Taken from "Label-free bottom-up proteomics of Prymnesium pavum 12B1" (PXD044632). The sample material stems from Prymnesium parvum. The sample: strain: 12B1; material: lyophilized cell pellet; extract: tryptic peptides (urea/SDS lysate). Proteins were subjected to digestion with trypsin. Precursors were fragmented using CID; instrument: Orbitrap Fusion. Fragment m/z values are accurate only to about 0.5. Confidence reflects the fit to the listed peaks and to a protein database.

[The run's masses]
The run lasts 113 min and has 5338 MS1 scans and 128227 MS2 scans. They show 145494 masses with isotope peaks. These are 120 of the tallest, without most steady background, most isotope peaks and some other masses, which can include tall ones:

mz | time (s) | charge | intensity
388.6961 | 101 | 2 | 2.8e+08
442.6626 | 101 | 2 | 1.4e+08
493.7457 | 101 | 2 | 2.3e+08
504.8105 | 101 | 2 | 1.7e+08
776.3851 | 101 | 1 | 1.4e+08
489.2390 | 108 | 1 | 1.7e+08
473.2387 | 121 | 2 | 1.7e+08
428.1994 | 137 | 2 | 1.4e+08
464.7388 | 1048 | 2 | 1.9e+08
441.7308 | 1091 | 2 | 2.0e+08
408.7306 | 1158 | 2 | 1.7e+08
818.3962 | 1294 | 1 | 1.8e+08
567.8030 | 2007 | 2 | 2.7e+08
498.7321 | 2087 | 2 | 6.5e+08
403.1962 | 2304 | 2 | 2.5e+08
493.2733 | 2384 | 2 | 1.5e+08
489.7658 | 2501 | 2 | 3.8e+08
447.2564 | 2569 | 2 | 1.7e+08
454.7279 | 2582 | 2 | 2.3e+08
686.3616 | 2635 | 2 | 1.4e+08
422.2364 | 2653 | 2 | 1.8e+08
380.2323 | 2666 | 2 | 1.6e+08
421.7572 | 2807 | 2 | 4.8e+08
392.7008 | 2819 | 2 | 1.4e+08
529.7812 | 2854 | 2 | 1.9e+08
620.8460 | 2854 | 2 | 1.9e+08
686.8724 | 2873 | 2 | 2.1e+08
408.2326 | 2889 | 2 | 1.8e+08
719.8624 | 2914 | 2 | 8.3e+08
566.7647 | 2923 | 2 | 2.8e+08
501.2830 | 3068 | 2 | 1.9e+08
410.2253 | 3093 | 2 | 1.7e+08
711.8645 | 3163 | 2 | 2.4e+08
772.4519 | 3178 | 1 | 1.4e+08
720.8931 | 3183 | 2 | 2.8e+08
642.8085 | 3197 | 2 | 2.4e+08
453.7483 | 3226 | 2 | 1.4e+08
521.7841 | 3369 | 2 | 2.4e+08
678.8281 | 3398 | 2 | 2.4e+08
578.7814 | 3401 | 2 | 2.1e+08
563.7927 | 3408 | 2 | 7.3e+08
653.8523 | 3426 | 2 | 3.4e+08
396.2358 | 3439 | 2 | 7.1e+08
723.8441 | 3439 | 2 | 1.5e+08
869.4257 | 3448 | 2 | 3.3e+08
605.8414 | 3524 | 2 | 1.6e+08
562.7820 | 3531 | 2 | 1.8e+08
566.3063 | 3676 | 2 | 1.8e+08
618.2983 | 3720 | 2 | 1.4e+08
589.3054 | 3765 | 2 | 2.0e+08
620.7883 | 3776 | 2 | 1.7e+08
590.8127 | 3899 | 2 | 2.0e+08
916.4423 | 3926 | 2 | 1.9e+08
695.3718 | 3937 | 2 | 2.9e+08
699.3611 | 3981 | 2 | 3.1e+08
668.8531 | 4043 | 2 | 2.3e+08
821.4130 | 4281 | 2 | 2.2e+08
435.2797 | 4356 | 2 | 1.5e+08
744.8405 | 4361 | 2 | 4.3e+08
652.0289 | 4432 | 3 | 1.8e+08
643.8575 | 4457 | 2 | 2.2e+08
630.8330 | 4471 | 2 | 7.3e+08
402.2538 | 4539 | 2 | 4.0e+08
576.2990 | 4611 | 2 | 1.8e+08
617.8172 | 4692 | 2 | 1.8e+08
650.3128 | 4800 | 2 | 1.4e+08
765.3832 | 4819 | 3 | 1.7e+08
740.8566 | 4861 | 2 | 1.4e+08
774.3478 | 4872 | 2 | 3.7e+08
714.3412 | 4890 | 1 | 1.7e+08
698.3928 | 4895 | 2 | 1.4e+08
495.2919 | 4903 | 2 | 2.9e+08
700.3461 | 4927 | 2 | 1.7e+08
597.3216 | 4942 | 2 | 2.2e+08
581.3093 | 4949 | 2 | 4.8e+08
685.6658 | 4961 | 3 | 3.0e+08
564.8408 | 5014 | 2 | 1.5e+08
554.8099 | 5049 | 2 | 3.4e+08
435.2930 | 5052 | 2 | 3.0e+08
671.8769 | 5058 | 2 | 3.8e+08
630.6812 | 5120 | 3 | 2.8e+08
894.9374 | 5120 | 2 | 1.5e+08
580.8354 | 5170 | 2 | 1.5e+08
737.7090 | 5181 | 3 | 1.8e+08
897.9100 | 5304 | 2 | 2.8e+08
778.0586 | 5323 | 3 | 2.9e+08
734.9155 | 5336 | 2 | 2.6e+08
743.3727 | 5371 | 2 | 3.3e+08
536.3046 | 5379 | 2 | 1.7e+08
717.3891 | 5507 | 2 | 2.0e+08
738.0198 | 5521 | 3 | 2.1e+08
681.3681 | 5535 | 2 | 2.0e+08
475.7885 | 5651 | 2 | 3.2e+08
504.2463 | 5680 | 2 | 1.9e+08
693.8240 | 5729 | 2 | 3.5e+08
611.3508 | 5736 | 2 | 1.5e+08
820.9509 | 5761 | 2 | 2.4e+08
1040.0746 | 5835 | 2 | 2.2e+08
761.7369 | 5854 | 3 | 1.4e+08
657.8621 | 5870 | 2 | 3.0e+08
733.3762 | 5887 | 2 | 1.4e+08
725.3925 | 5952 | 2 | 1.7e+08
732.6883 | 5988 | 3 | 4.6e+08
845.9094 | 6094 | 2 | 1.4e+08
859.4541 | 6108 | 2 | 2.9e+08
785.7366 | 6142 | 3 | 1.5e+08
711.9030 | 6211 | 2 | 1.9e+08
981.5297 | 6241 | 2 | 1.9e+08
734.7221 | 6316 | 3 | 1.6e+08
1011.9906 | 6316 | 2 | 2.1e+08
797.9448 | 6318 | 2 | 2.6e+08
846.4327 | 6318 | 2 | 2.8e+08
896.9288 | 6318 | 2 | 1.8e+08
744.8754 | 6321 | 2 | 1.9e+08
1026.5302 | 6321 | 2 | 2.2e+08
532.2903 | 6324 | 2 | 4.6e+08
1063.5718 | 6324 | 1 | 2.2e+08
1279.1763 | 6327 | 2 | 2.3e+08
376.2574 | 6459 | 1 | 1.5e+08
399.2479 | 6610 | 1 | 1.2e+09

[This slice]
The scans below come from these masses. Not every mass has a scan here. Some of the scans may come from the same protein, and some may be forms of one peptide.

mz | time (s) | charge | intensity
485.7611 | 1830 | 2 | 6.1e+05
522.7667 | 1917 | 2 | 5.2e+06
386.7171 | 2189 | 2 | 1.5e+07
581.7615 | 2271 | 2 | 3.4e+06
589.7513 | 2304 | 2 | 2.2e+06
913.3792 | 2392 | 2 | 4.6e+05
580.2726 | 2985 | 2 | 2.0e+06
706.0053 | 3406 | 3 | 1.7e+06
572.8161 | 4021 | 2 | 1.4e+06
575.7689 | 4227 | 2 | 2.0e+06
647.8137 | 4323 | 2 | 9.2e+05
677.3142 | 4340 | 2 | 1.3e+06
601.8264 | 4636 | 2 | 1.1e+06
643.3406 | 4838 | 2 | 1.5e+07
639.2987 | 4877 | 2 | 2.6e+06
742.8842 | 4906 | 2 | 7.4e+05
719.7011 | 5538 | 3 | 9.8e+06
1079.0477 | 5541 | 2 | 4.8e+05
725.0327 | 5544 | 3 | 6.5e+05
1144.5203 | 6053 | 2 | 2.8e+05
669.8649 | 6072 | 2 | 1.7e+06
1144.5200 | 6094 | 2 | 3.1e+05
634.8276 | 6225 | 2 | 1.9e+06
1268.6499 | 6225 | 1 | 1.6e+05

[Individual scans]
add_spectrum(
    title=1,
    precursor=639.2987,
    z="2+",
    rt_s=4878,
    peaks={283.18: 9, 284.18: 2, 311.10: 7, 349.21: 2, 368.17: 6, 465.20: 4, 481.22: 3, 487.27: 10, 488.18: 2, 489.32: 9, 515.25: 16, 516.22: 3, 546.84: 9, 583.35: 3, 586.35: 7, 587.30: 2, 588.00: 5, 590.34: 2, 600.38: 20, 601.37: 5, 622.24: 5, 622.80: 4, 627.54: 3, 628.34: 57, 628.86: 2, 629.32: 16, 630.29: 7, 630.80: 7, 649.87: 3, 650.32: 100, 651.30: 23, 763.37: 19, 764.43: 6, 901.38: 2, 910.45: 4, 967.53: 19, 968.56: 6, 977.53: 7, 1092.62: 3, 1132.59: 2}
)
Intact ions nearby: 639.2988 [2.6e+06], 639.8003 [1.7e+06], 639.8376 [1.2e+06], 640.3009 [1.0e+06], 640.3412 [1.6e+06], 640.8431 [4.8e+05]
Peptide matches:
#1 FYGFIPGM[Oxidation]SSR | 0.99
From: AAA+ ATPase domain-containing protein (AB1Y20_006313, A0AB34J2D3)
Labelled peaks: 349.21 = y3, 650.32 = y6, 763.37 = y7, 910.45 = y8, 967.53 = y9, 311.10 = b2, 368.17 = b3, 515.25 = b4, 628.34 = b5, 283.18 = a2, 487.27 = a4, 600.38 = a5, 901.38 = a8, 516.22 = b4 isotope, 651.30 = y6 isotope, 968.56 = y9 isotope

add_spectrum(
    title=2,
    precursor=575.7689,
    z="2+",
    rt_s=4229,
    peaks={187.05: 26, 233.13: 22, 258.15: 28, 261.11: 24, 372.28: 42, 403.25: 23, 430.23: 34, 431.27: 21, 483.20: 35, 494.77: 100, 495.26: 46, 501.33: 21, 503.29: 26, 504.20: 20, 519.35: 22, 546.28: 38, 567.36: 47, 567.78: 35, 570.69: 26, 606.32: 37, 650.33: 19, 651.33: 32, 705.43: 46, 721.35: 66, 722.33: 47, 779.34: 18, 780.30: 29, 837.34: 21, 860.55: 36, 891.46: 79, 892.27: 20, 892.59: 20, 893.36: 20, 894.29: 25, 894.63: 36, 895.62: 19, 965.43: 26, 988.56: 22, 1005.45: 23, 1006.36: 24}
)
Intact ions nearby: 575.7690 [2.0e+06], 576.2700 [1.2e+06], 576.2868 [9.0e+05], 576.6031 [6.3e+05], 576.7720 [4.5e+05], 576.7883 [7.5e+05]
Peptide matches:
#1 DAAGDAFDQLK | 0.99
From: PS II complex 12 kDa extrinsic protein (AB1Y20_003312, A0AB34JB79)
Labelled peaks: 503.29 = y4, 650.33 = y5, 721.35 = y6, 893.36 = y8, 187.05 = b2, 258.15 = b3, 430.23 = b5, 501.33 = b6, 891.46 = b9, 483.20 = b6-H2O or y9^2+, 892.27 = b9 isotope

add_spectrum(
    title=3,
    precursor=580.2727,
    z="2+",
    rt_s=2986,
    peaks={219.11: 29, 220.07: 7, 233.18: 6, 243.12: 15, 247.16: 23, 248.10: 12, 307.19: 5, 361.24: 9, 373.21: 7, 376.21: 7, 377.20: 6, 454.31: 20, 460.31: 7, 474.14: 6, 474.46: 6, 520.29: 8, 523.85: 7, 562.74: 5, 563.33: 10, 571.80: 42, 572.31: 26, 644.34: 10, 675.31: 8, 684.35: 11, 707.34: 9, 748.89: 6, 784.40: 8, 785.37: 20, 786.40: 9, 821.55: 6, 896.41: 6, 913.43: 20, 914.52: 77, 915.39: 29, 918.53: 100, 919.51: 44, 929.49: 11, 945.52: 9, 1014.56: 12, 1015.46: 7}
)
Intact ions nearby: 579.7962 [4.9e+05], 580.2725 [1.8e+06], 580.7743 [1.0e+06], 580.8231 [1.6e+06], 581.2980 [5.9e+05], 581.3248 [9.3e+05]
Peptide matches:
#1 FVETYNVC[Carbamidomethyl]K | 0.99
From: EF-hand domain-containing protein (AB1Y20_008507, A0AB34ITA6)
Labelled peaks: 307.19 = y2, 520.29 = y4, 784.40 = y6, 913.43 = y7, 247.16 = b2, 376.21 = b3, 896.41 = y7-NH3, 460.31 = b4-NH3, 219.11 = a2

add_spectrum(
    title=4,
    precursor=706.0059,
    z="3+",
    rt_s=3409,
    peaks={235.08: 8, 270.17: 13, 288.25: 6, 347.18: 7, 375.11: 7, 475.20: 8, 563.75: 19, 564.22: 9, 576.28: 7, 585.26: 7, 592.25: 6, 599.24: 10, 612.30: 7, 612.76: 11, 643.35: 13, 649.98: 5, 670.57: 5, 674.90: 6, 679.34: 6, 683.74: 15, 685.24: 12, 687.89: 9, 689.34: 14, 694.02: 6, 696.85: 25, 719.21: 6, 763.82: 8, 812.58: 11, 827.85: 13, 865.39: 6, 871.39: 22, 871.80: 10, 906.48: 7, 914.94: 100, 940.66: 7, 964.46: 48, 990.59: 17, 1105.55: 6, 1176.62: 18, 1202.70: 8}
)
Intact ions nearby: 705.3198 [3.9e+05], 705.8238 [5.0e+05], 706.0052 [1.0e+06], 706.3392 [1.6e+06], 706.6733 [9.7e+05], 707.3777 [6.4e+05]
Peptide matches:
#1 TSVSSQDLEELHASSAGAQAK | 0.90
From: Transmembrane protein (AB1Y20_011772, A0AB34IKT6)
Labelled peaks: 719.21 = y8, 585.26 = y12^2+, 649.98 = y13^2+, 763.82 = y15^2+, 827.85 = y16^2+, 871.39 = y17^2+, 914.94 = y18^2+, 964.46 = y19^2+, 643.35 = y19^3+, 288.25 = b3, 375.11 = b4, 576.28 = y12-H2O^2+, 270.17 = b3-H2O, 347.18 = a4

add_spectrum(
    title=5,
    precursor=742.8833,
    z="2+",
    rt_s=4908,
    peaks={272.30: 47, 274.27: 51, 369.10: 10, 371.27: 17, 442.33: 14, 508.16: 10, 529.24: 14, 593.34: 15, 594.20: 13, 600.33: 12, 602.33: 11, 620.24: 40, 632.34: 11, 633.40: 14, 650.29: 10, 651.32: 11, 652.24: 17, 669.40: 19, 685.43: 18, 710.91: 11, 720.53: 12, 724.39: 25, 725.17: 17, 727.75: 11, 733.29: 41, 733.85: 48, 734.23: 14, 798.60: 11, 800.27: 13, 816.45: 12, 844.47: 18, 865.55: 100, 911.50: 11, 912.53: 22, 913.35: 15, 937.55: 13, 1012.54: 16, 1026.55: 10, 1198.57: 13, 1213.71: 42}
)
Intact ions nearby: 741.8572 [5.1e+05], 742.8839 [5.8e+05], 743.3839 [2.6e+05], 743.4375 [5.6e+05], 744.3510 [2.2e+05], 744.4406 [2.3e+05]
Peptide matches:
#1 ASQWM[Oxidation]PVGGIAVPR | 0.99
From: PS II complex 12 kDa extrinsic protein (AB1Y20_003312, A0AB34JB79)
Labelled peaks: 272.30 = y2, 371.27 = y3, 442.33 = y4, 669.40 = y7, 865.55 = y9, 1012.54 = y10, 1198.57 = y11, 620.24 = b5, 816.45 = b7, 1213.71 = b12, 602.33 = b5-H2O, 1026.55 = b10-NH3, 733.85 = precursor-H2O^2+

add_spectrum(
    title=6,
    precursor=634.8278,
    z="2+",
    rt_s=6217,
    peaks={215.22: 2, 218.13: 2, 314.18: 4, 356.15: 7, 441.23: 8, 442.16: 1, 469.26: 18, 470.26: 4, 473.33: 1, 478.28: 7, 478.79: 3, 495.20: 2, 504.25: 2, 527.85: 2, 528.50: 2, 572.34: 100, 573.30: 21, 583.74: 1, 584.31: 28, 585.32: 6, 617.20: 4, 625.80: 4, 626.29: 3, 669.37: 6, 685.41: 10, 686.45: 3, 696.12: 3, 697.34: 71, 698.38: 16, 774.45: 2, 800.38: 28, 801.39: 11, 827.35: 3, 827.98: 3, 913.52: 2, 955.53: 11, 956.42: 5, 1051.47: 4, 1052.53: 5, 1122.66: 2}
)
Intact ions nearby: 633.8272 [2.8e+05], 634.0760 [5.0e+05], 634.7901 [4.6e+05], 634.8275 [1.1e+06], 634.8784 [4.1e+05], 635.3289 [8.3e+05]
Peptide matches:
#1 [Gln->pyro-Glu]-QLMIDIPEAQK | 0.98
From: AAA+ ATPase domain-containing protein (AB1Y20_006313, A0AB34J2D3)
Labelled peaks: 572.34 = y5, 685.41 = y6, 800.38 = y7, 913.52 = y8, 356.15 = b3, 469.26 = b4, 584.31 = b5, 697.34 = b6, 441.23 = a4, 669.37 = a6, 625.80 = precursor-H2O^2+, 470.26 = b4 isotope, 573.30 = y5 isotope, 585.32 = b5 isotope, 686.45 = y6 isotope, 698.38 = b6 isotope, 801.39 = y7 isotope

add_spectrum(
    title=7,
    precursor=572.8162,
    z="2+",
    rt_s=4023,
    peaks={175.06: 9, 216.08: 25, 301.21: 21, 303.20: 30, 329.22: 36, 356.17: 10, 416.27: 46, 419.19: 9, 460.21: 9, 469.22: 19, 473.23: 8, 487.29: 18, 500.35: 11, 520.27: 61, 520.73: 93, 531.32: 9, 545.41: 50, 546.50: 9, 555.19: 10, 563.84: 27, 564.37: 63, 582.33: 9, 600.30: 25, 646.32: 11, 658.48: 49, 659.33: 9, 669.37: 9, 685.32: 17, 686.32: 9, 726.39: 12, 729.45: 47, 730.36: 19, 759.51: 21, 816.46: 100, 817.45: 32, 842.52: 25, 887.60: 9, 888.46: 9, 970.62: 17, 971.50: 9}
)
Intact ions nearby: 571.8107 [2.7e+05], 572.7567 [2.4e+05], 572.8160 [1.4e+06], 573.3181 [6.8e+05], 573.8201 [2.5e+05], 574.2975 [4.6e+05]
Peptide matches:
#1 SGAISALELQR | 0.99
From: EF-hand domain-containing protein (AB1Y20_017908, A0AB34JLX6)
Labelled peaks: 175.06 = y1, 303.20 = y2, 545.41 = y4, 658.48 = y5, 729.45 = y6, 816.46 = y7, 216.08 = b3, 329.22 = b4, 487.29 = b6, 600.30 = b7, 842.52 = b9, 970.62 = b10, 469.22 = b6-H2O, 582.33 = b7-H2O, 301.21 = a4, 416.27 = y3 or b5, 563.84 = precursor-H2O^2+, 546.50 = y4 isotope, 659.33 = y5 isotope, 730.36 = y6 isotope, 817.45 = y7 isotope, 971.50 = b10 isotope

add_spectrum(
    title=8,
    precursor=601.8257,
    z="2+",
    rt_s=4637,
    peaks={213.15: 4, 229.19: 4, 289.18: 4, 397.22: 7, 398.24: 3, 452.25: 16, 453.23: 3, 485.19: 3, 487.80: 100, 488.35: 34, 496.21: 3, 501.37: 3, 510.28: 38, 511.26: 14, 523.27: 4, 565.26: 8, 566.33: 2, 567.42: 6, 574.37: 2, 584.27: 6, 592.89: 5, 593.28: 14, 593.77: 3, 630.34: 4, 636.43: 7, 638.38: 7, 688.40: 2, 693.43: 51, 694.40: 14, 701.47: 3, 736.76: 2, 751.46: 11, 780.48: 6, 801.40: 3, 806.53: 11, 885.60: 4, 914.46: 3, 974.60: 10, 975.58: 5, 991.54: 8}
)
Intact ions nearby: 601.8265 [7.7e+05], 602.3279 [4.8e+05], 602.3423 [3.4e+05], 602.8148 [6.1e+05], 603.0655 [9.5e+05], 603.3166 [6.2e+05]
Peptide matches:
#1 LDPAIGALYNR | 0.99
From: Uncharacterized protein (AB1Y20_016149, A0AB34K531)
Labelled peaks: 289.18 = y2, 452.25 = y3, 565.26 = y4, 636.43 = y5, 693.43 = y6, 806.53 = y7, 974.60 = y9, 487.80 = y9^2+, 229.19 = b2, 397.22 = b4, 510.28 = b5, 567.42 = b6, 638.38 = b7, 751.46 = b8, 914.46 = b9, 592.89 = precursor-H2O^2+, 453.23 = y3 isotope, 511.26 = b5 isotope, 566.33 = y4 isotope, 694.40 = y6 isotope, 975.58 = y9 isotope

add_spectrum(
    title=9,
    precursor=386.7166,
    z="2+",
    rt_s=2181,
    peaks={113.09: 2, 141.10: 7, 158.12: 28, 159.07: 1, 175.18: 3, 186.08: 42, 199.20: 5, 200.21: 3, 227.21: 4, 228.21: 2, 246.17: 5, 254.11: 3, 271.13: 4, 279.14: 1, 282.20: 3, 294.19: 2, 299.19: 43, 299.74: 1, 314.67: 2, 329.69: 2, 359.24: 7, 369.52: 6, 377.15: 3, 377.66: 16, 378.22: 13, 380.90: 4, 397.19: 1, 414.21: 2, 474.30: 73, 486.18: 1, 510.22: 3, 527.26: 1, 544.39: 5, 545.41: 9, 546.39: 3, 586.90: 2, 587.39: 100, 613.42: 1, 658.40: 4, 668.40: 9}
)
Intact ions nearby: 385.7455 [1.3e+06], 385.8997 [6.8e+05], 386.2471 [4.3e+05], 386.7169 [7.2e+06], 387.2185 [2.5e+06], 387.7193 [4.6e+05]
Peptide matches:
#1 NAIDLAR | 0.99
From: AAA+ ATPase domain-containing protein (AB1Y20_006313, A0AB34J2D3)
Labelled peaks: 175.18 = y1, 246.17 = y2, 359.24 = y3, 474.30 = y4, 587.39 = y5, 294.19 = y5^2+, 658.40 = y6, 329.69 = y6^2+, 186.08 = b2, 299.19 = b3, 414.21 = b4, 527.26 = b5, 282.20 = b3-NH3, 397.19 = b4-NH3, 510.22 = b5-NH3, 271.13 = a3, 158.12 = a2 or y1-NH3, 377.66 = precursor-H2O^2+

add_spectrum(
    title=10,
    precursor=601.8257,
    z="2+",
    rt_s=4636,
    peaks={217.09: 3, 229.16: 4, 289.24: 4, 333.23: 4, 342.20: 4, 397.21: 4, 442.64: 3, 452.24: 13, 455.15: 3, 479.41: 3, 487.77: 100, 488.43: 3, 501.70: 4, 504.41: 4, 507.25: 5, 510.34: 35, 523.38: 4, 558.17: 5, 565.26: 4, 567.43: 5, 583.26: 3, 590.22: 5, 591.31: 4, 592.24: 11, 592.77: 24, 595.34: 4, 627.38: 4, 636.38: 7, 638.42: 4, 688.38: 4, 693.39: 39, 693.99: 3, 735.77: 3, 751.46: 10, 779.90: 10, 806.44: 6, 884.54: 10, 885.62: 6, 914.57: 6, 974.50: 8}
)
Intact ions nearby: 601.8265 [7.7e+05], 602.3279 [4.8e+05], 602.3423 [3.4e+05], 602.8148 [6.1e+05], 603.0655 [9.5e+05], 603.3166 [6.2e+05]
The same precursor as scan 8 and at about the same time. The peaks in common include that scan's y2, y3, y4, y5, y6, y7, y9 and y9^2+.
Peptide matches:
#1 LDPAIGALYNR | 0.99
From: Uncharacterized protein (AB1Y20_016149, A0AB34K531)
Labelled peaks: 289.24 = y2, 452.24 = y3, 565.26 = y4, 636.38 = y5, 693.39 = y6, 806.44 = y7, 974.50 = y9, 487.77 = y9^2+, 229.16 = b2, 397.21 = b4, 510.34 = b5, 567.43 = b6, 638.42 = b7, 751.46 = b8, 914.57 = b9, 592.77 = precursor-H2O^2+

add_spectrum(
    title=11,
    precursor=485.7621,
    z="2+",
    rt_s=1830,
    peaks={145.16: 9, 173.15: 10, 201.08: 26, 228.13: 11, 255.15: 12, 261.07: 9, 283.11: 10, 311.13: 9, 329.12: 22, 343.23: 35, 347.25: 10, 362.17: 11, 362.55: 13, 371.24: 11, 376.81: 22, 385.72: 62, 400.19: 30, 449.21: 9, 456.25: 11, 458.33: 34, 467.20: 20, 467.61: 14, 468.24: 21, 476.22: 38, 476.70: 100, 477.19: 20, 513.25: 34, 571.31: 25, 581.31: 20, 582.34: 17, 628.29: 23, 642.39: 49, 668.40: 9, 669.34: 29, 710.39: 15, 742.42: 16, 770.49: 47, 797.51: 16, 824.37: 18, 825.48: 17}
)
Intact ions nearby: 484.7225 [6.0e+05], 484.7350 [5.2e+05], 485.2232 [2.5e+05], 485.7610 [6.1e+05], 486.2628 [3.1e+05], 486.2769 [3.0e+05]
Peptide matches:
#1 AEQAIDPVK | 0.99
From: EF-hand domain-containing protein (AB1Y20_008507, A0AB34ITA6)
Labelled peaks: 343.23 = y3, 458.33 = y4, 571.31 = y5, 642.39 = y6, 770.49 = y7, 385.72 = y7^2+, 201.08 = b2, 329.12 = b3, 400.19 = b4, 513.25 = b5, 628.29 = b6, 824.37 = b8, 228.13 = y2-H2O, 311.13 = b3-H2O, 173.15 = a2, 476.70 = precursor-H2O^2+

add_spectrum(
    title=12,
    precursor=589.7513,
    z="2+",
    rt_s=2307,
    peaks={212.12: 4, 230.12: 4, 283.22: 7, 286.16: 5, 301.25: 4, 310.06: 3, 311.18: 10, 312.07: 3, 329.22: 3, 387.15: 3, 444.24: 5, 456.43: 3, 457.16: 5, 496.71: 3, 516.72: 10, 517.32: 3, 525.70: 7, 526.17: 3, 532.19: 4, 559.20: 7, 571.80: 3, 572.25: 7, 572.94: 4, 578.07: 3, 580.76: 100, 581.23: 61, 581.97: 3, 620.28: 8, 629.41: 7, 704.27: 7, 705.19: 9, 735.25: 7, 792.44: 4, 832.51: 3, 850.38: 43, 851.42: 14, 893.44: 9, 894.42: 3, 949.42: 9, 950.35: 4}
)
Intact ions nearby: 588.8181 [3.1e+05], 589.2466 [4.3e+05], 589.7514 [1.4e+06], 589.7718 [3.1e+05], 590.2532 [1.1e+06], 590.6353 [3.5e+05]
Peptide matches:
#1 AGTVDDYM[Oxidation]YK | 0.99
From: AAA+ ATPase domain-containing protein (AB1Y20_006313, A0AB34J2D3)
Labelled peaks: 310.06 = y2, 457.16 = y3, 620.28 = y4, 735.25 = y5, 850.38 = y6, 949.42 = y7, 525.70 = y8^2+, 230.12 = b3, 329.22 = b4, 444.24 = b5, 559.20 = b6, 516.72 = y8-H2O^2+, 212.12 = b3-H2O, 311.18 = b4-H2O, 704.27 = b7-H2O, 301.25 = a4, 580.76 = precursor-H2O^2+, 851.42 = y6 isotope, 950.35 = y7 isotope

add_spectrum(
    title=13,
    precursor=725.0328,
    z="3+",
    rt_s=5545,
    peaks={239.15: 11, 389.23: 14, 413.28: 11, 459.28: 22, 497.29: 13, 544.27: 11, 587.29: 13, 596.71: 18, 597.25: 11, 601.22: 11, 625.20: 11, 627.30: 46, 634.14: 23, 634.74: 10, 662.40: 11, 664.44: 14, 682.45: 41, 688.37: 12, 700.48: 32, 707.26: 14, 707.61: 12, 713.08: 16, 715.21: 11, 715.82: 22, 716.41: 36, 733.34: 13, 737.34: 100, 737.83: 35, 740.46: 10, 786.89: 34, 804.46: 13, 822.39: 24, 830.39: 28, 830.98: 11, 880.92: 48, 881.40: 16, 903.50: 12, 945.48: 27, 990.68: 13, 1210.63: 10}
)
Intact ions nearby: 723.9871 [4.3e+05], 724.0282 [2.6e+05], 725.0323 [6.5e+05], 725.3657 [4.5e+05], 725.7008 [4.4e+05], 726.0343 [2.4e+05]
Peptide matches:
#1 LGLETSVPSLHM[Oxidation]GFTGAPGTGK | 0.90
From: AAA+ ATPase domain-containing protein (AB1Y20_006313, A0AB34J2D3)
Labelled peaks: 459.28 = y5, 587.29 = y7, 688.37 = y8, 737.34 = y15^2+, 786.89 = y16^2+, 830.39 = y17^2+, 880.92 = y18^2+, 945.48 = y19^2+, 413.28 = b4, 601.22 = b6, 700.48 = b7, 822.39 = b16^2+, 682.45 = b7-H2O

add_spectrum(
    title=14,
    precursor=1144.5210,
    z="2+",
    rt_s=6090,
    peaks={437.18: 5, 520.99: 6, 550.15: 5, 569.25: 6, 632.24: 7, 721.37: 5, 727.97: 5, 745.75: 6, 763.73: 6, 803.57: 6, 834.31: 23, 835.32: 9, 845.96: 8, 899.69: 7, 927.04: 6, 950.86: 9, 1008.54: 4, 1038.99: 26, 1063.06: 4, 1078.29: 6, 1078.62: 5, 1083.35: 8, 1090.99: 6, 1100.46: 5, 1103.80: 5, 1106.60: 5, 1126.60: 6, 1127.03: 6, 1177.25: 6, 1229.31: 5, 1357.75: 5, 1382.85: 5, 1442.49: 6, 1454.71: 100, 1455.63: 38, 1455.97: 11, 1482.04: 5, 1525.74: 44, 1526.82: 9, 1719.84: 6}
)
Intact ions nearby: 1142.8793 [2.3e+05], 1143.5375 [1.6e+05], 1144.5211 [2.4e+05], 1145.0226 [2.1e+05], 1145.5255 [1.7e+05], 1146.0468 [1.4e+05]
Peptide matches:
#1 ELEYDLAPGAEEAM[Oxidation]LAYMQK | 0.90
From: AAA+ ATPase domain-containing protein (AB1Y20_006313, A0AB34J2D3)
Labelled peaks: 569.25 = y4, 1100.46 = y9, 1357.75 = y12, 1454.71 = y13, 727.97 = y13^2+, 1525.74 = y14, 834.31 = b7, 1719.84 = b16, 632.24 = b5-H2O, 835.32 = b7 isotope, 1455.63 = y13 isotope, 1526.82 = y14 isotope

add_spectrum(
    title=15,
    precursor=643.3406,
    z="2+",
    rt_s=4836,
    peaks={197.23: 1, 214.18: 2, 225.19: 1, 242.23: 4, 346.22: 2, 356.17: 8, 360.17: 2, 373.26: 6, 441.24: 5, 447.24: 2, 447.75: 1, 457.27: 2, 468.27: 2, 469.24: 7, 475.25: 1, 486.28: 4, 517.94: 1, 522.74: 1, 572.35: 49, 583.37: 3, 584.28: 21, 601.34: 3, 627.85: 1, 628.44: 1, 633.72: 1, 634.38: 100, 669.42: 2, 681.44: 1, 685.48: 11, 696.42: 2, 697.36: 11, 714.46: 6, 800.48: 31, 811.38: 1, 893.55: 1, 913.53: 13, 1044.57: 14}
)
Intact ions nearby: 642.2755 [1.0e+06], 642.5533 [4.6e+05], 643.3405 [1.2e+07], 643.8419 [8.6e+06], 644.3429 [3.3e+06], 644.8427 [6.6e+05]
Compared with scan 6, the neutral mass is about 17.03 Da heavier. Shared peaks include scan 6's y5, y6, y7 and y8. Shifted by that mass: scan 6's b3 to 373.26, b4 to 486.28, b5 to 601.34, b6 to 714.46.
Peptide matches:
#1 QLMIDIPEAQK | 0.99
From: AAA+ ATPase domain-containing protein (AB1Y20_006313, A0AB34J2D3)
Labelled peaks: 346.22 = y3, 475.25 = y4, 572.35 = y5, 685.48 = y6, 800.48 = y7, 913.53 = y8, 1044.57 = y9, 242.23 = b2, 373.26 = b3, 486.28 = b4, 601.34 = b5, 714.46 = b6, 225.19 = b2-NH3, 356.17 = b3-NH3, 469.24 = b4-NH3, 583.37 = b5-H2O, 584.28 = b5-NH3, 696.42 = b6-H2O, 697.36 = b6-NH3, 634.38 = precursor-H2O^2+

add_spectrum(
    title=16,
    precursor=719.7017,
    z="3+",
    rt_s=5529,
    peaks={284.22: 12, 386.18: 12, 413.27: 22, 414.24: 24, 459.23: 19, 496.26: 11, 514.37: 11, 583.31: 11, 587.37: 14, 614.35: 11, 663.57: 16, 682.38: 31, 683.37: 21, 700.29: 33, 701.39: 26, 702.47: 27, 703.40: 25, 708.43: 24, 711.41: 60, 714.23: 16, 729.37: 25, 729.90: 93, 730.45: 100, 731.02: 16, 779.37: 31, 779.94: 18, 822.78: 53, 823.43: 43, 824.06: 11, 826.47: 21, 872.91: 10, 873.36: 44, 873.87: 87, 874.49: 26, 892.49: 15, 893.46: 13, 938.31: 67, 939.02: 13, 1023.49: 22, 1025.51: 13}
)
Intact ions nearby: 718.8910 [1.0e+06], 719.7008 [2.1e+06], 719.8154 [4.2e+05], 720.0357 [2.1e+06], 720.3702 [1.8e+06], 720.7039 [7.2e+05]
Compared with scan 13, the neutral mass is about 15.99 Da lighter. Recurring here: scan 13's b4, b7, y5 and y7. Moved by the same mass, divided by the ion's charge: scan 13's y15^2+ to 729.37, y17^2+ to 822.78, y18^2+ to 873.36.
Peptide matches:
#1 LGLETSVPSLHMGFTGAPGTGK | 0.90
From: AAA+ ATPase domain-containing protein (AB1Y20_006313, A0AB34J2D3)
Labelled peaks: 459.23 = y5, 587.37 = y7, 892.49 = y10, 1023.49 = y11, 729.37 = y15^2+, 822.78 = y17^2+, 873.36 = y18^2+, 284.22 = b3, 413.27 = b4, 514.37 = b5, 700.29 = b7, 496.26 = b5-H2O, 583.31 = b6-H2O, 682.38 = y21^3+ or b7-H2O, 779.37 = y16^2+ or b8-H2O

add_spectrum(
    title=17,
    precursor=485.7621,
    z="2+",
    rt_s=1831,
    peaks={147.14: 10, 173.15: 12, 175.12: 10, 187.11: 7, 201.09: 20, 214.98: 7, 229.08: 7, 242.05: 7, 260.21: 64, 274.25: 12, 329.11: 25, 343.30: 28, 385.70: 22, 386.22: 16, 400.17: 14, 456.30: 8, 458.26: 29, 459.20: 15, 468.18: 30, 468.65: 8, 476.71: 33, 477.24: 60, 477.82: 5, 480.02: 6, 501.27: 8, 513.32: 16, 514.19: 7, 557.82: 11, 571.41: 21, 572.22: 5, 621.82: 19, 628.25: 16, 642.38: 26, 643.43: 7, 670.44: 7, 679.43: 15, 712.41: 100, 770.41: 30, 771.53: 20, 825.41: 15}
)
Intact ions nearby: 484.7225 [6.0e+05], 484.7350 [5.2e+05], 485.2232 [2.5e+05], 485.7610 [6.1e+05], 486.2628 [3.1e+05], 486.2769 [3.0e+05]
Same precursor as scan 11 and at about the same time. Recurring here: scan 11's b5, b6, y3, y4, y5, y6, y7 and y7^2+.
Peptide matches:
#1 AEQAIDPVK | 0.99
From: EF-hand domain-containing protein (AB1Y20_008507, A0AB34ITA6)
Labelled peaks: 147.14 = y1, 343.30 = y3, 458.26 = y4, 571.41 = y5, 642.38 = y6, 770.41 = y7, 385.70 = y7^2+, 201.09 = b2, 329.11 = b3, 400.17 = b4, 513.32 = b5, 628.25 = b6, 229.08 = y2-NH3, 173.15 = a2, 477.24 = precursor-H2O^2+, 514.19 = b5 isotope, 572.22 = y5 isotope, 643.43 = y6 isotope

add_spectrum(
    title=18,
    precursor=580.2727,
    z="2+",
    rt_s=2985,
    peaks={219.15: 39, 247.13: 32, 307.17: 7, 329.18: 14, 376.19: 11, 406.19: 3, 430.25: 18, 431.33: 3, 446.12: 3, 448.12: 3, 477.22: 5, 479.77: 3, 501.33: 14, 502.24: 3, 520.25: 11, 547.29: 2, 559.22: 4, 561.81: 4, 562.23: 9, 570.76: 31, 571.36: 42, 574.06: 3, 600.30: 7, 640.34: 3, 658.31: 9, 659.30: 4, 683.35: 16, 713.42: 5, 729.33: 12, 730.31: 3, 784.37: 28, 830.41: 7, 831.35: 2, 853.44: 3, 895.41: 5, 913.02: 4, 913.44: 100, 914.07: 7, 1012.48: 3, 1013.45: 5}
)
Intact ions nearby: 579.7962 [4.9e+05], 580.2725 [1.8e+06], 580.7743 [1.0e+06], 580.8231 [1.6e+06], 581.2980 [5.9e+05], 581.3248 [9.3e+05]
Same precursor as scan 3 and at about the same time. Recurring here: that scan's b2, b3, y2, y4, y6 and y7.
Peptide matches:
#1 FVETYNVC[Carbamidomethyl]K | 0.99
From: EF-hand domain-containing protein (AB1Y20_008507, A0AB34ITA6)
Labelled peaks: 307.17 = y2, 406.19 = y3, 520.25 = y4, 683.35 = y5, 784.37 = y6, 913.44 = y7, 1012.48 = y8, 247.13 = b2, 376.19 = b3, 477.22 = b4, 640.34 = b5, 853.44 = b7, 1013.45 = b8, 895.41 = y7-H2O, 219.15 = a2, 571.36 = precursor-H2O^2+

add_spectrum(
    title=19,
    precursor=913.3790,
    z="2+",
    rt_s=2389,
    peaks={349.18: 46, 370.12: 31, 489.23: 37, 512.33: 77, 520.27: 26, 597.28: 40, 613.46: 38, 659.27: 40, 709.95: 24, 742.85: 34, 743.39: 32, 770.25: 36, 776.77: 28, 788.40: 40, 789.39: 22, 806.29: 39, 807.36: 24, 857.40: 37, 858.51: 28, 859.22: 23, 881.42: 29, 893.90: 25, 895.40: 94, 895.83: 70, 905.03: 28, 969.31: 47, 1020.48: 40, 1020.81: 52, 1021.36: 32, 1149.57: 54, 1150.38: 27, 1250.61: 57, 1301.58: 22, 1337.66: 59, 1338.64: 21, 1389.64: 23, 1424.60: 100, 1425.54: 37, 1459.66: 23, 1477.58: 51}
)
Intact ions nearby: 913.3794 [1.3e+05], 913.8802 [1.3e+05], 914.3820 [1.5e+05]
Peptide matches:
#1 SGEQSSTEYDETYTTK | 0.99
From: Transmembrane protein (AB1Y20_011772, A0AB34IKT6)
Labelled peaks: 349.18 = y3, 512.33 = y4, 613.46 = y5, 857.40 = y7, 1020.48 = y8, 1149.57 = y9, 1250.61 = y10, 1337.66 = y11, 1424.60 = y12, 776.77 = y13^2+, 489.23 = b5, 806.29 = b8, 969.31 = b9, 1477.58 = b13, 659.27 = b7-H2O, 1459.66 = b13-H2O, 807.36 = b8 isotope, 1150.38 = y9 isotope, 1338.64 = y11 isotope, 1425.54 = y12 isotope

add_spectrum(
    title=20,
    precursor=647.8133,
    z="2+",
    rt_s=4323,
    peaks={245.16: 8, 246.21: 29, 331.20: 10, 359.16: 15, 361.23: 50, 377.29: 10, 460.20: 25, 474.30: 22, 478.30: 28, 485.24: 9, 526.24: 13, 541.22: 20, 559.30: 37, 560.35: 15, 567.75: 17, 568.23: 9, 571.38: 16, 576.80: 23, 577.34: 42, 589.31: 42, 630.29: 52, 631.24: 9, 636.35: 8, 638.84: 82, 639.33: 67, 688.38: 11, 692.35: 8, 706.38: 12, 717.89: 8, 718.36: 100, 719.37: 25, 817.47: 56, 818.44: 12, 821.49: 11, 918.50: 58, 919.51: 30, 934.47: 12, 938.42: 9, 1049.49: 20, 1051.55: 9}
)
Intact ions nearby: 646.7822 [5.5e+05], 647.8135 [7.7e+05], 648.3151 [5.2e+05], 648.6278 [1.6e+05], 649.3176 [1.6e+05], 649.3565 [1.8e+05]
Peptide matches:
#1 AASFTVEDIDAR | 0.99
From: Uncharacterized protein (AB1Y20_016149, A0AB34K531)
Labelled peaks: 246.21 = y2, 361.23 = y3, 474.30 = y4, 589.31 = y5, 718.36 = y6, 817.47 = y7, 918.50 = y8, 576.80 = y10^2+, 377.29 = b4, 478.30 = b5, 577.34 = b6, 706.38 = b7, 821.49 = b8, 934.47 = b9, 1049.49 = b10, 571.38 = y5-H2O, 359.16 = b4-H2O, 460.20 = b5-H2O, 559.30 = b6-H2O, 688.38 = b7-H2O, 638.84 = precursor-H2O^2+, 560.35 = b6-H2O isotope, 719.37 = y6 isotope, 818.44 = y7 isotope, 919.51 = y8 isotope

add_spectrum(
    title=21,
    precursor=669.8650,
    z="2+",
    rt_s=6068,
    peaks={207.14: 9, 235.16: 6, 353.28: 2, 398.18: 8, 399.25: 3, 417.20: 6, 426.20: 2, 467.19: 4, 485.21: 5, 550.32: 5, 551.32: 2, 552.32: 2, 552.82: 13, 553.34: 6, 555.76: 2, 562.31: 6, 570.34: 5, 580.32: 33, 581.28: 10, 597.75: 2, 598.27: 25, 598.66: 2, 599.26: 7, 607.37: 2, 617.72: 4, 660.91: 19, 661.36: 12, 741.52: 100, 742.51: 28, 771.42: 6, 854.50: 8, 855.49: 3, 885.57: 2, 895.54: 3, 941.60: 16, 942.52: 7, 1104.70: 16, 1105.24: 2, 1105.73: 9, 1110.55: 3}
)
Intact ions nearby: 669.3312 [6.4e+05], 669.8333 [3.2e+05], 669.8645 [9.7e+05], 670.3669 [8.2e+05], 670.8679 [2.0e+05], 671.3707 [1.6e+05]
Peptide matches:
#1 SFYSLPAEALIK | 0.90
From: EF-hand domain-containing protein (AB1Y20_008507, A0AB34ITA6)
Labelled peaks: 741.52 = y7, 854.50 = y8, 941.60 = y9, 1104.70 = y10, 552.82 = y10^2+, 235.16 = b2, 398.18 = b3, 485.21 = b4, 598.27 = b5, 895.54 = b8, 467.19 = b4-H2O, 580.32 = b5-H2O, 207.14 = a2, 570.34 = a5, 660.91 = precursor-H2O^2+, 581.28 = b5-H2O isotope, 742.51 = y7 isotope, 855.49 = y8 isotope, 942.52 = y9 isotope

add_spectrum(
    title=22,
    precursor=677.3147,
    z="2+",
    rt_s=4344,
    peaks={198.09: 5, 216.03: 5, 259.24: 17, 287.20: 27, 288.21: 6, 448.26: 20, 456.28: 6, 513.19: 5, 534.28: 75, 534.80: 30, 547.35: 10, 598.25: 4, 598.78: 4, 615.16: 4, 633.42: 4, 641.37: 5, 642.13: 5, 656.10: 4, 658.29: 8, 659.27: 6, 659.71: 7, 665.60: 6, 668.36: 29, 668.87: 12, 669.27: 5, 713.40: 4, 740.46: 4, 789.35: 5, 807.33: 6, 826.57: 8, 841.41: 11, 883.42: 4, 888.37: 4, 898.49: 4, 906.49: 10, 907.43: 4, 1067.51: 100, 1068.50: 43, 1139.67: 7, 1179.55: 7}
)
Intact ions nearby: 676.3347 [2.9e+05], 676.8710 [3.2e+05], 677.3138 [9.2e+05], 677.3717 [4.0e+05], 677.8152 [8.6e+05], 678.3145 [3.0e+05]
Peptide matches:
#1 ASGAPEYMVC[Carbamidomethyl]IR | 0.99
From: PS II complex 12 kDa extrinsic protein (AB1Y20_003312, A0AB34JB79)
Labelled peaks: 288.21 = y2, 448.26 = y3, 547.35 = y4, 841.41 = y6, 1067.51 = y8, 534.28 = y8^2+, 598.25 = y10^2+, 216.03 = b3, 287.20 = b4, 513.19 = b6, 807.33 = b8, 906.49 = b9, 1179.55 = b11, 198.09 = b3-H2O, 658.29 = b7-H2O, 789.35 = b8-H2O, 888.37 = b9-H2O, 259.24 = a4, 668.36 = precursor-H2O^2+, 907.43 = b9 isotope, 1068.50 = y8 isotope

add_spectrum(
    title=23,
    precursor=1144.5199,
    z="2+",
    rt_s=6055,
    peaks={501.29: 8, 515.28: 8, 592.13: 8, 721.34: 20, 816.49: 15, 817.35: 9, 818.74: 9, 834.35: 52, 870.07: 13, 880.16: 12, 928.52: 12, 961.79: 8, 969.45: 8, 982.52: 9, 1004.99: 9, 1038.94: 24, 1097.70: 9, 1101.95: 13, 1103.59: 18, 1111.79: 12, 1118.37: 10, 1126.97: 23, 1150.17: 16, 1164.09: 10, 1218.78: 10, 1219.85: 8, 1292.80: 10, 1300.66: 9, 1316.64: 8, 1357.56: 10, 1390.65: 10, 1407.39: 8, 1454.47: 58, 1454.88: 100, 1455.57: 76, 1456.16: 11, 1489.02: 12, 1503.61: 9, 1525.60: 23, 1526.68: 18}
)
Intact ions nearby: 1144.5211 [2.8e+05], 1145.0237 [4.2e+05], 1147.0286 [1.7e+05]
Same precursor as scan 14. Shared peaks include scan 14's b7, y12, y13 and y14.
Peptide matches:
#1 ELEYDLAPGAEEAM[Oxidation]LAYMQK | 0.60
From: AAA+ ATPase domain-containing protein (AB1Y20_006313, A0AB34J2D3), if the peptide is right
Labelled peaks: 1300.66 = y11, 1357.56 = y12, 1454.88 = y13, 1525.60 = y14, 834.35 = b7, 816.49 = b7-H2O, 817.35 = b7-H2O isotope, 1526.68 = y14 isotope

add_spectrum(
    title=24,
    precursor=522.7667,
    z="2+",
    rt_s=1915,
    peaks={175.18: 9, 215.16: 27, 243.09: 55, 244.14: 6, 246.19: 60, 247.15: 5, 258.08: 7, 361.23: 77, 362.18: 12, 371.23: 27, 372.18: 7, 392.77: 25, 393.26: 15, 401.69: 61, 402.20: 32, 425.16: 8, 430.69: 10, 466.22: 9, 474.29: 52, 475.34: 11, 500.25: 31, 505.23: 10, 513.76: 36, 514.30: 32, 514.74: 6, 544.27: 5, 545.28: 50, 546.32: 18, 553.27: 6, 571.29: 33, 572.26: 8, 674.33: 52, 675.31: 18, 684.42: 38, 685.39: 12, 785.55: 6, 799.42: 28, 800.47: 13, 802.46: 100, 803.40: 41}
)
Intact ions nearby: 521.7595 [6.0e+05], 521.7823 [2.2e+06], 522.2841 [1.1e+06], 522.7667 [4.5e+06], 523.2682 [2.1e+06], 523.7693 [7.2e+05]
Peptide matches:
#1 LEQEAIDAR | 0.99
From: AAA+ ATPase domain-containing protein (AB1Y20_006313, A0AB34J2D3)
Labelled peaks: 175.18 = y1, 246.19 = y2, 361.23 = y3, 474.29 = y4, 545.28 = y5, 674.33 = y6, 802.46 = y7, 401.69 = y7^2+, 466.22 = y8^2+, 243.09 = b2, 371.23 = b3, 500.25 = b4, 571.29 = b5, 684.42 = b6, 799.42 = b7, 785.55 = y7-NH3, 392.77 = y7-H2O^2+, 553.27 = b5-H2O, 215.16 = a2, 513.76 = precursor-H2O^2+, 362.18 = y3 isotope, 372.18 = b3 isotope, 475.34 = y4 isotope, 546.32 = y5 isotope, 572.26 = b5 isotope, 675.31 = y6 isotope, 685.39 = b6 isotope, 800.47 = b7 isotope, 803.40 = y7 isotope

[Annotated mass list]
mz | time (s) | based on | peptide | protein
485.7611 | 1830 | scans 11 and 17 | AEQAIDPVK | EF-hand domain-containing protein (A0AB34ITA6)
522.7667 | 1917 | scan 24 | LEQEAIDAR | AAA+ ATPase domain-containing protein (A0AB34J2D3)
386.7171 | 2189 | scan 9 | NAIDLAR | AAA+ ATPase domain-containing protein (A0AB34J2D3)
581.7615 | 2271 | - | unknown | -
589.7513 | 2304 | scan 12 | AGTVDDYM[Oxidation]YK | AAA+ ATPase domain-containing protein (A0AB34J2D3)
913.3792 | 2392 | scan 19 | SGEQSSTEYDETYTTK | Transmembrane protein (A0AB34IKT6)
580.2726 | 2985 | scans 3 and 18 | FVETYNVC[Carbamidomethyl]K | EF-hand domain-containing protein (A0AB34ITA6)
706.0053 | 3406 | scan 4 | TSVSSQDLEELHASSAGAQAK | Transmembrane protein (A0AB34IKT6)
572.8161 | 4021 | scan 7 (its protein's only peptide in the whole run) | SGAISALELQR | EF-hand domain-containing protein (A0AB34JLX6) (rests on one peptide)
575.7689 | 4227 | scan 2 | DAAGDAFDQLK | PS II complex 12 kDa extrinsic protein (A0AB34JB79)
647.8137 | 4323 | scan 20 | AASFTVEDIDAR | Uncharacterized protein (A0AB34K531)
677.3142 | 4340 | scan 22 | ASGAPEYMVC[Carbamidomethyl]IR | PS II complex 12 kDa extrinsic protein (A0AB34JB79)
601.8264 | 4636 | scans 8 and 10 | LDPAIGALYNR | Uncharacterized protein (A0AB34K531)
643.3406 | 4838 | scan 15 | QLMIDIPEAQK | AAA+ ATPase domain-containing protein (A0AB34J2D3)
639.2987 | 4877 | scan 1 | FYGFIPGM[Oxidation]SSR | AAA+ ATPase domain-containing protein (A0AB34J2D3)
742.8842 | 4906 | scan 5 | ASQWM[Oxidation]PVGGIAVPR | PS II complex 12 kDa extrinsic protein (A0AB34JB79)
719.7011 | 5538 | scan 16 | LGLETSVPSLHMGFTGAPGTGK | AAA+ ATPase domain-containing protein (A0AB34J2D3)
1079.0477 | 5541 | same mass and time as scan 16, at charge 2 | LGLETSVPSLHMGFTGAPGTGK | AAA+ ATPase domain-containing protein (A0AB34J2D3)
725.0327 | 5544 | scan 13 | LGLETSVPSLHM[Oxidation]GFTGAPGTGK | AAA+ ATPase domain-containing protein (A0AB34J2D3)
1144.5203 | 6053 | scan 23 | ELEYDLAPGAEEAM[Oxidation]LAYMQK (uncertain) | AAA+ ATPase domain-containing protein (A0AB34J2D3), if the peptide is right
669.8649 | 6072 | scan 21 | SFYSLPAEALIK | EF-hand domain-containing protein (A0AB34ITA6)
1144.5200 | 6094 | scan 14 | ELEYDLAPGAEEAM[Oxidation]LAYMQK | AAA+ ATPase domain-containing protein (A0AB34J2D3)
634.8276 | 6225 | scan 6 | [Gln->pyro-Glu]-QLMIDIPEAQK | AAA+ ATPase domain-containing protein (A0AB34J2D3)
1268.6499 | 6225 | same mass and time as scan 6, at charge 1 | [Gln->pyro-Glu]-QLMIDIPEAQK | AAA+ ATPase domain-containing protein (A0AB34J2D3)

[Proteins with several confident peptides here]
- Scans 1, 6, 9, 12, 13, 14, 15, 16 and 24: 7 peptides of AAA+ ATPase domain-containing protein (AB1Y20_006313, A0AB34J2D3). These scans cover residues 77-85, 101-121, 161-182, 286-296, 321-340 and 355-361 of its 413 residues. Scan 23 may belong here too.
- Scans 2, 5 and 22: 3 peptides of PS II complex 12 kDa extrinsic protein (AB1Y20_003312, A0AB34JB79). These scans cover residues 73-95 and 103-116 of its 196 residues.
- Scans 3, 11, 17, 18 and 21: 3 peptides of EF-hand domain-containing protein (AB1Y20_008507, A0AB34ITA6). These scans cover residues 39-50, 247-255 and 550-558 of its 704 residues.
- Scans 4 and 19: 2 peptides of Transmembrane protein (AB1Y20_011772, A0AB34IKT6). These scans cover residues 291-306 and 323-343 of its 346 residues.
- Scans 8, 10 and 20: 2 peptides of Uncharacterized protein (AB1Y20_016149, A0AB34K531). These scans cover residues 150-160 and 180-191 of its 458 residues.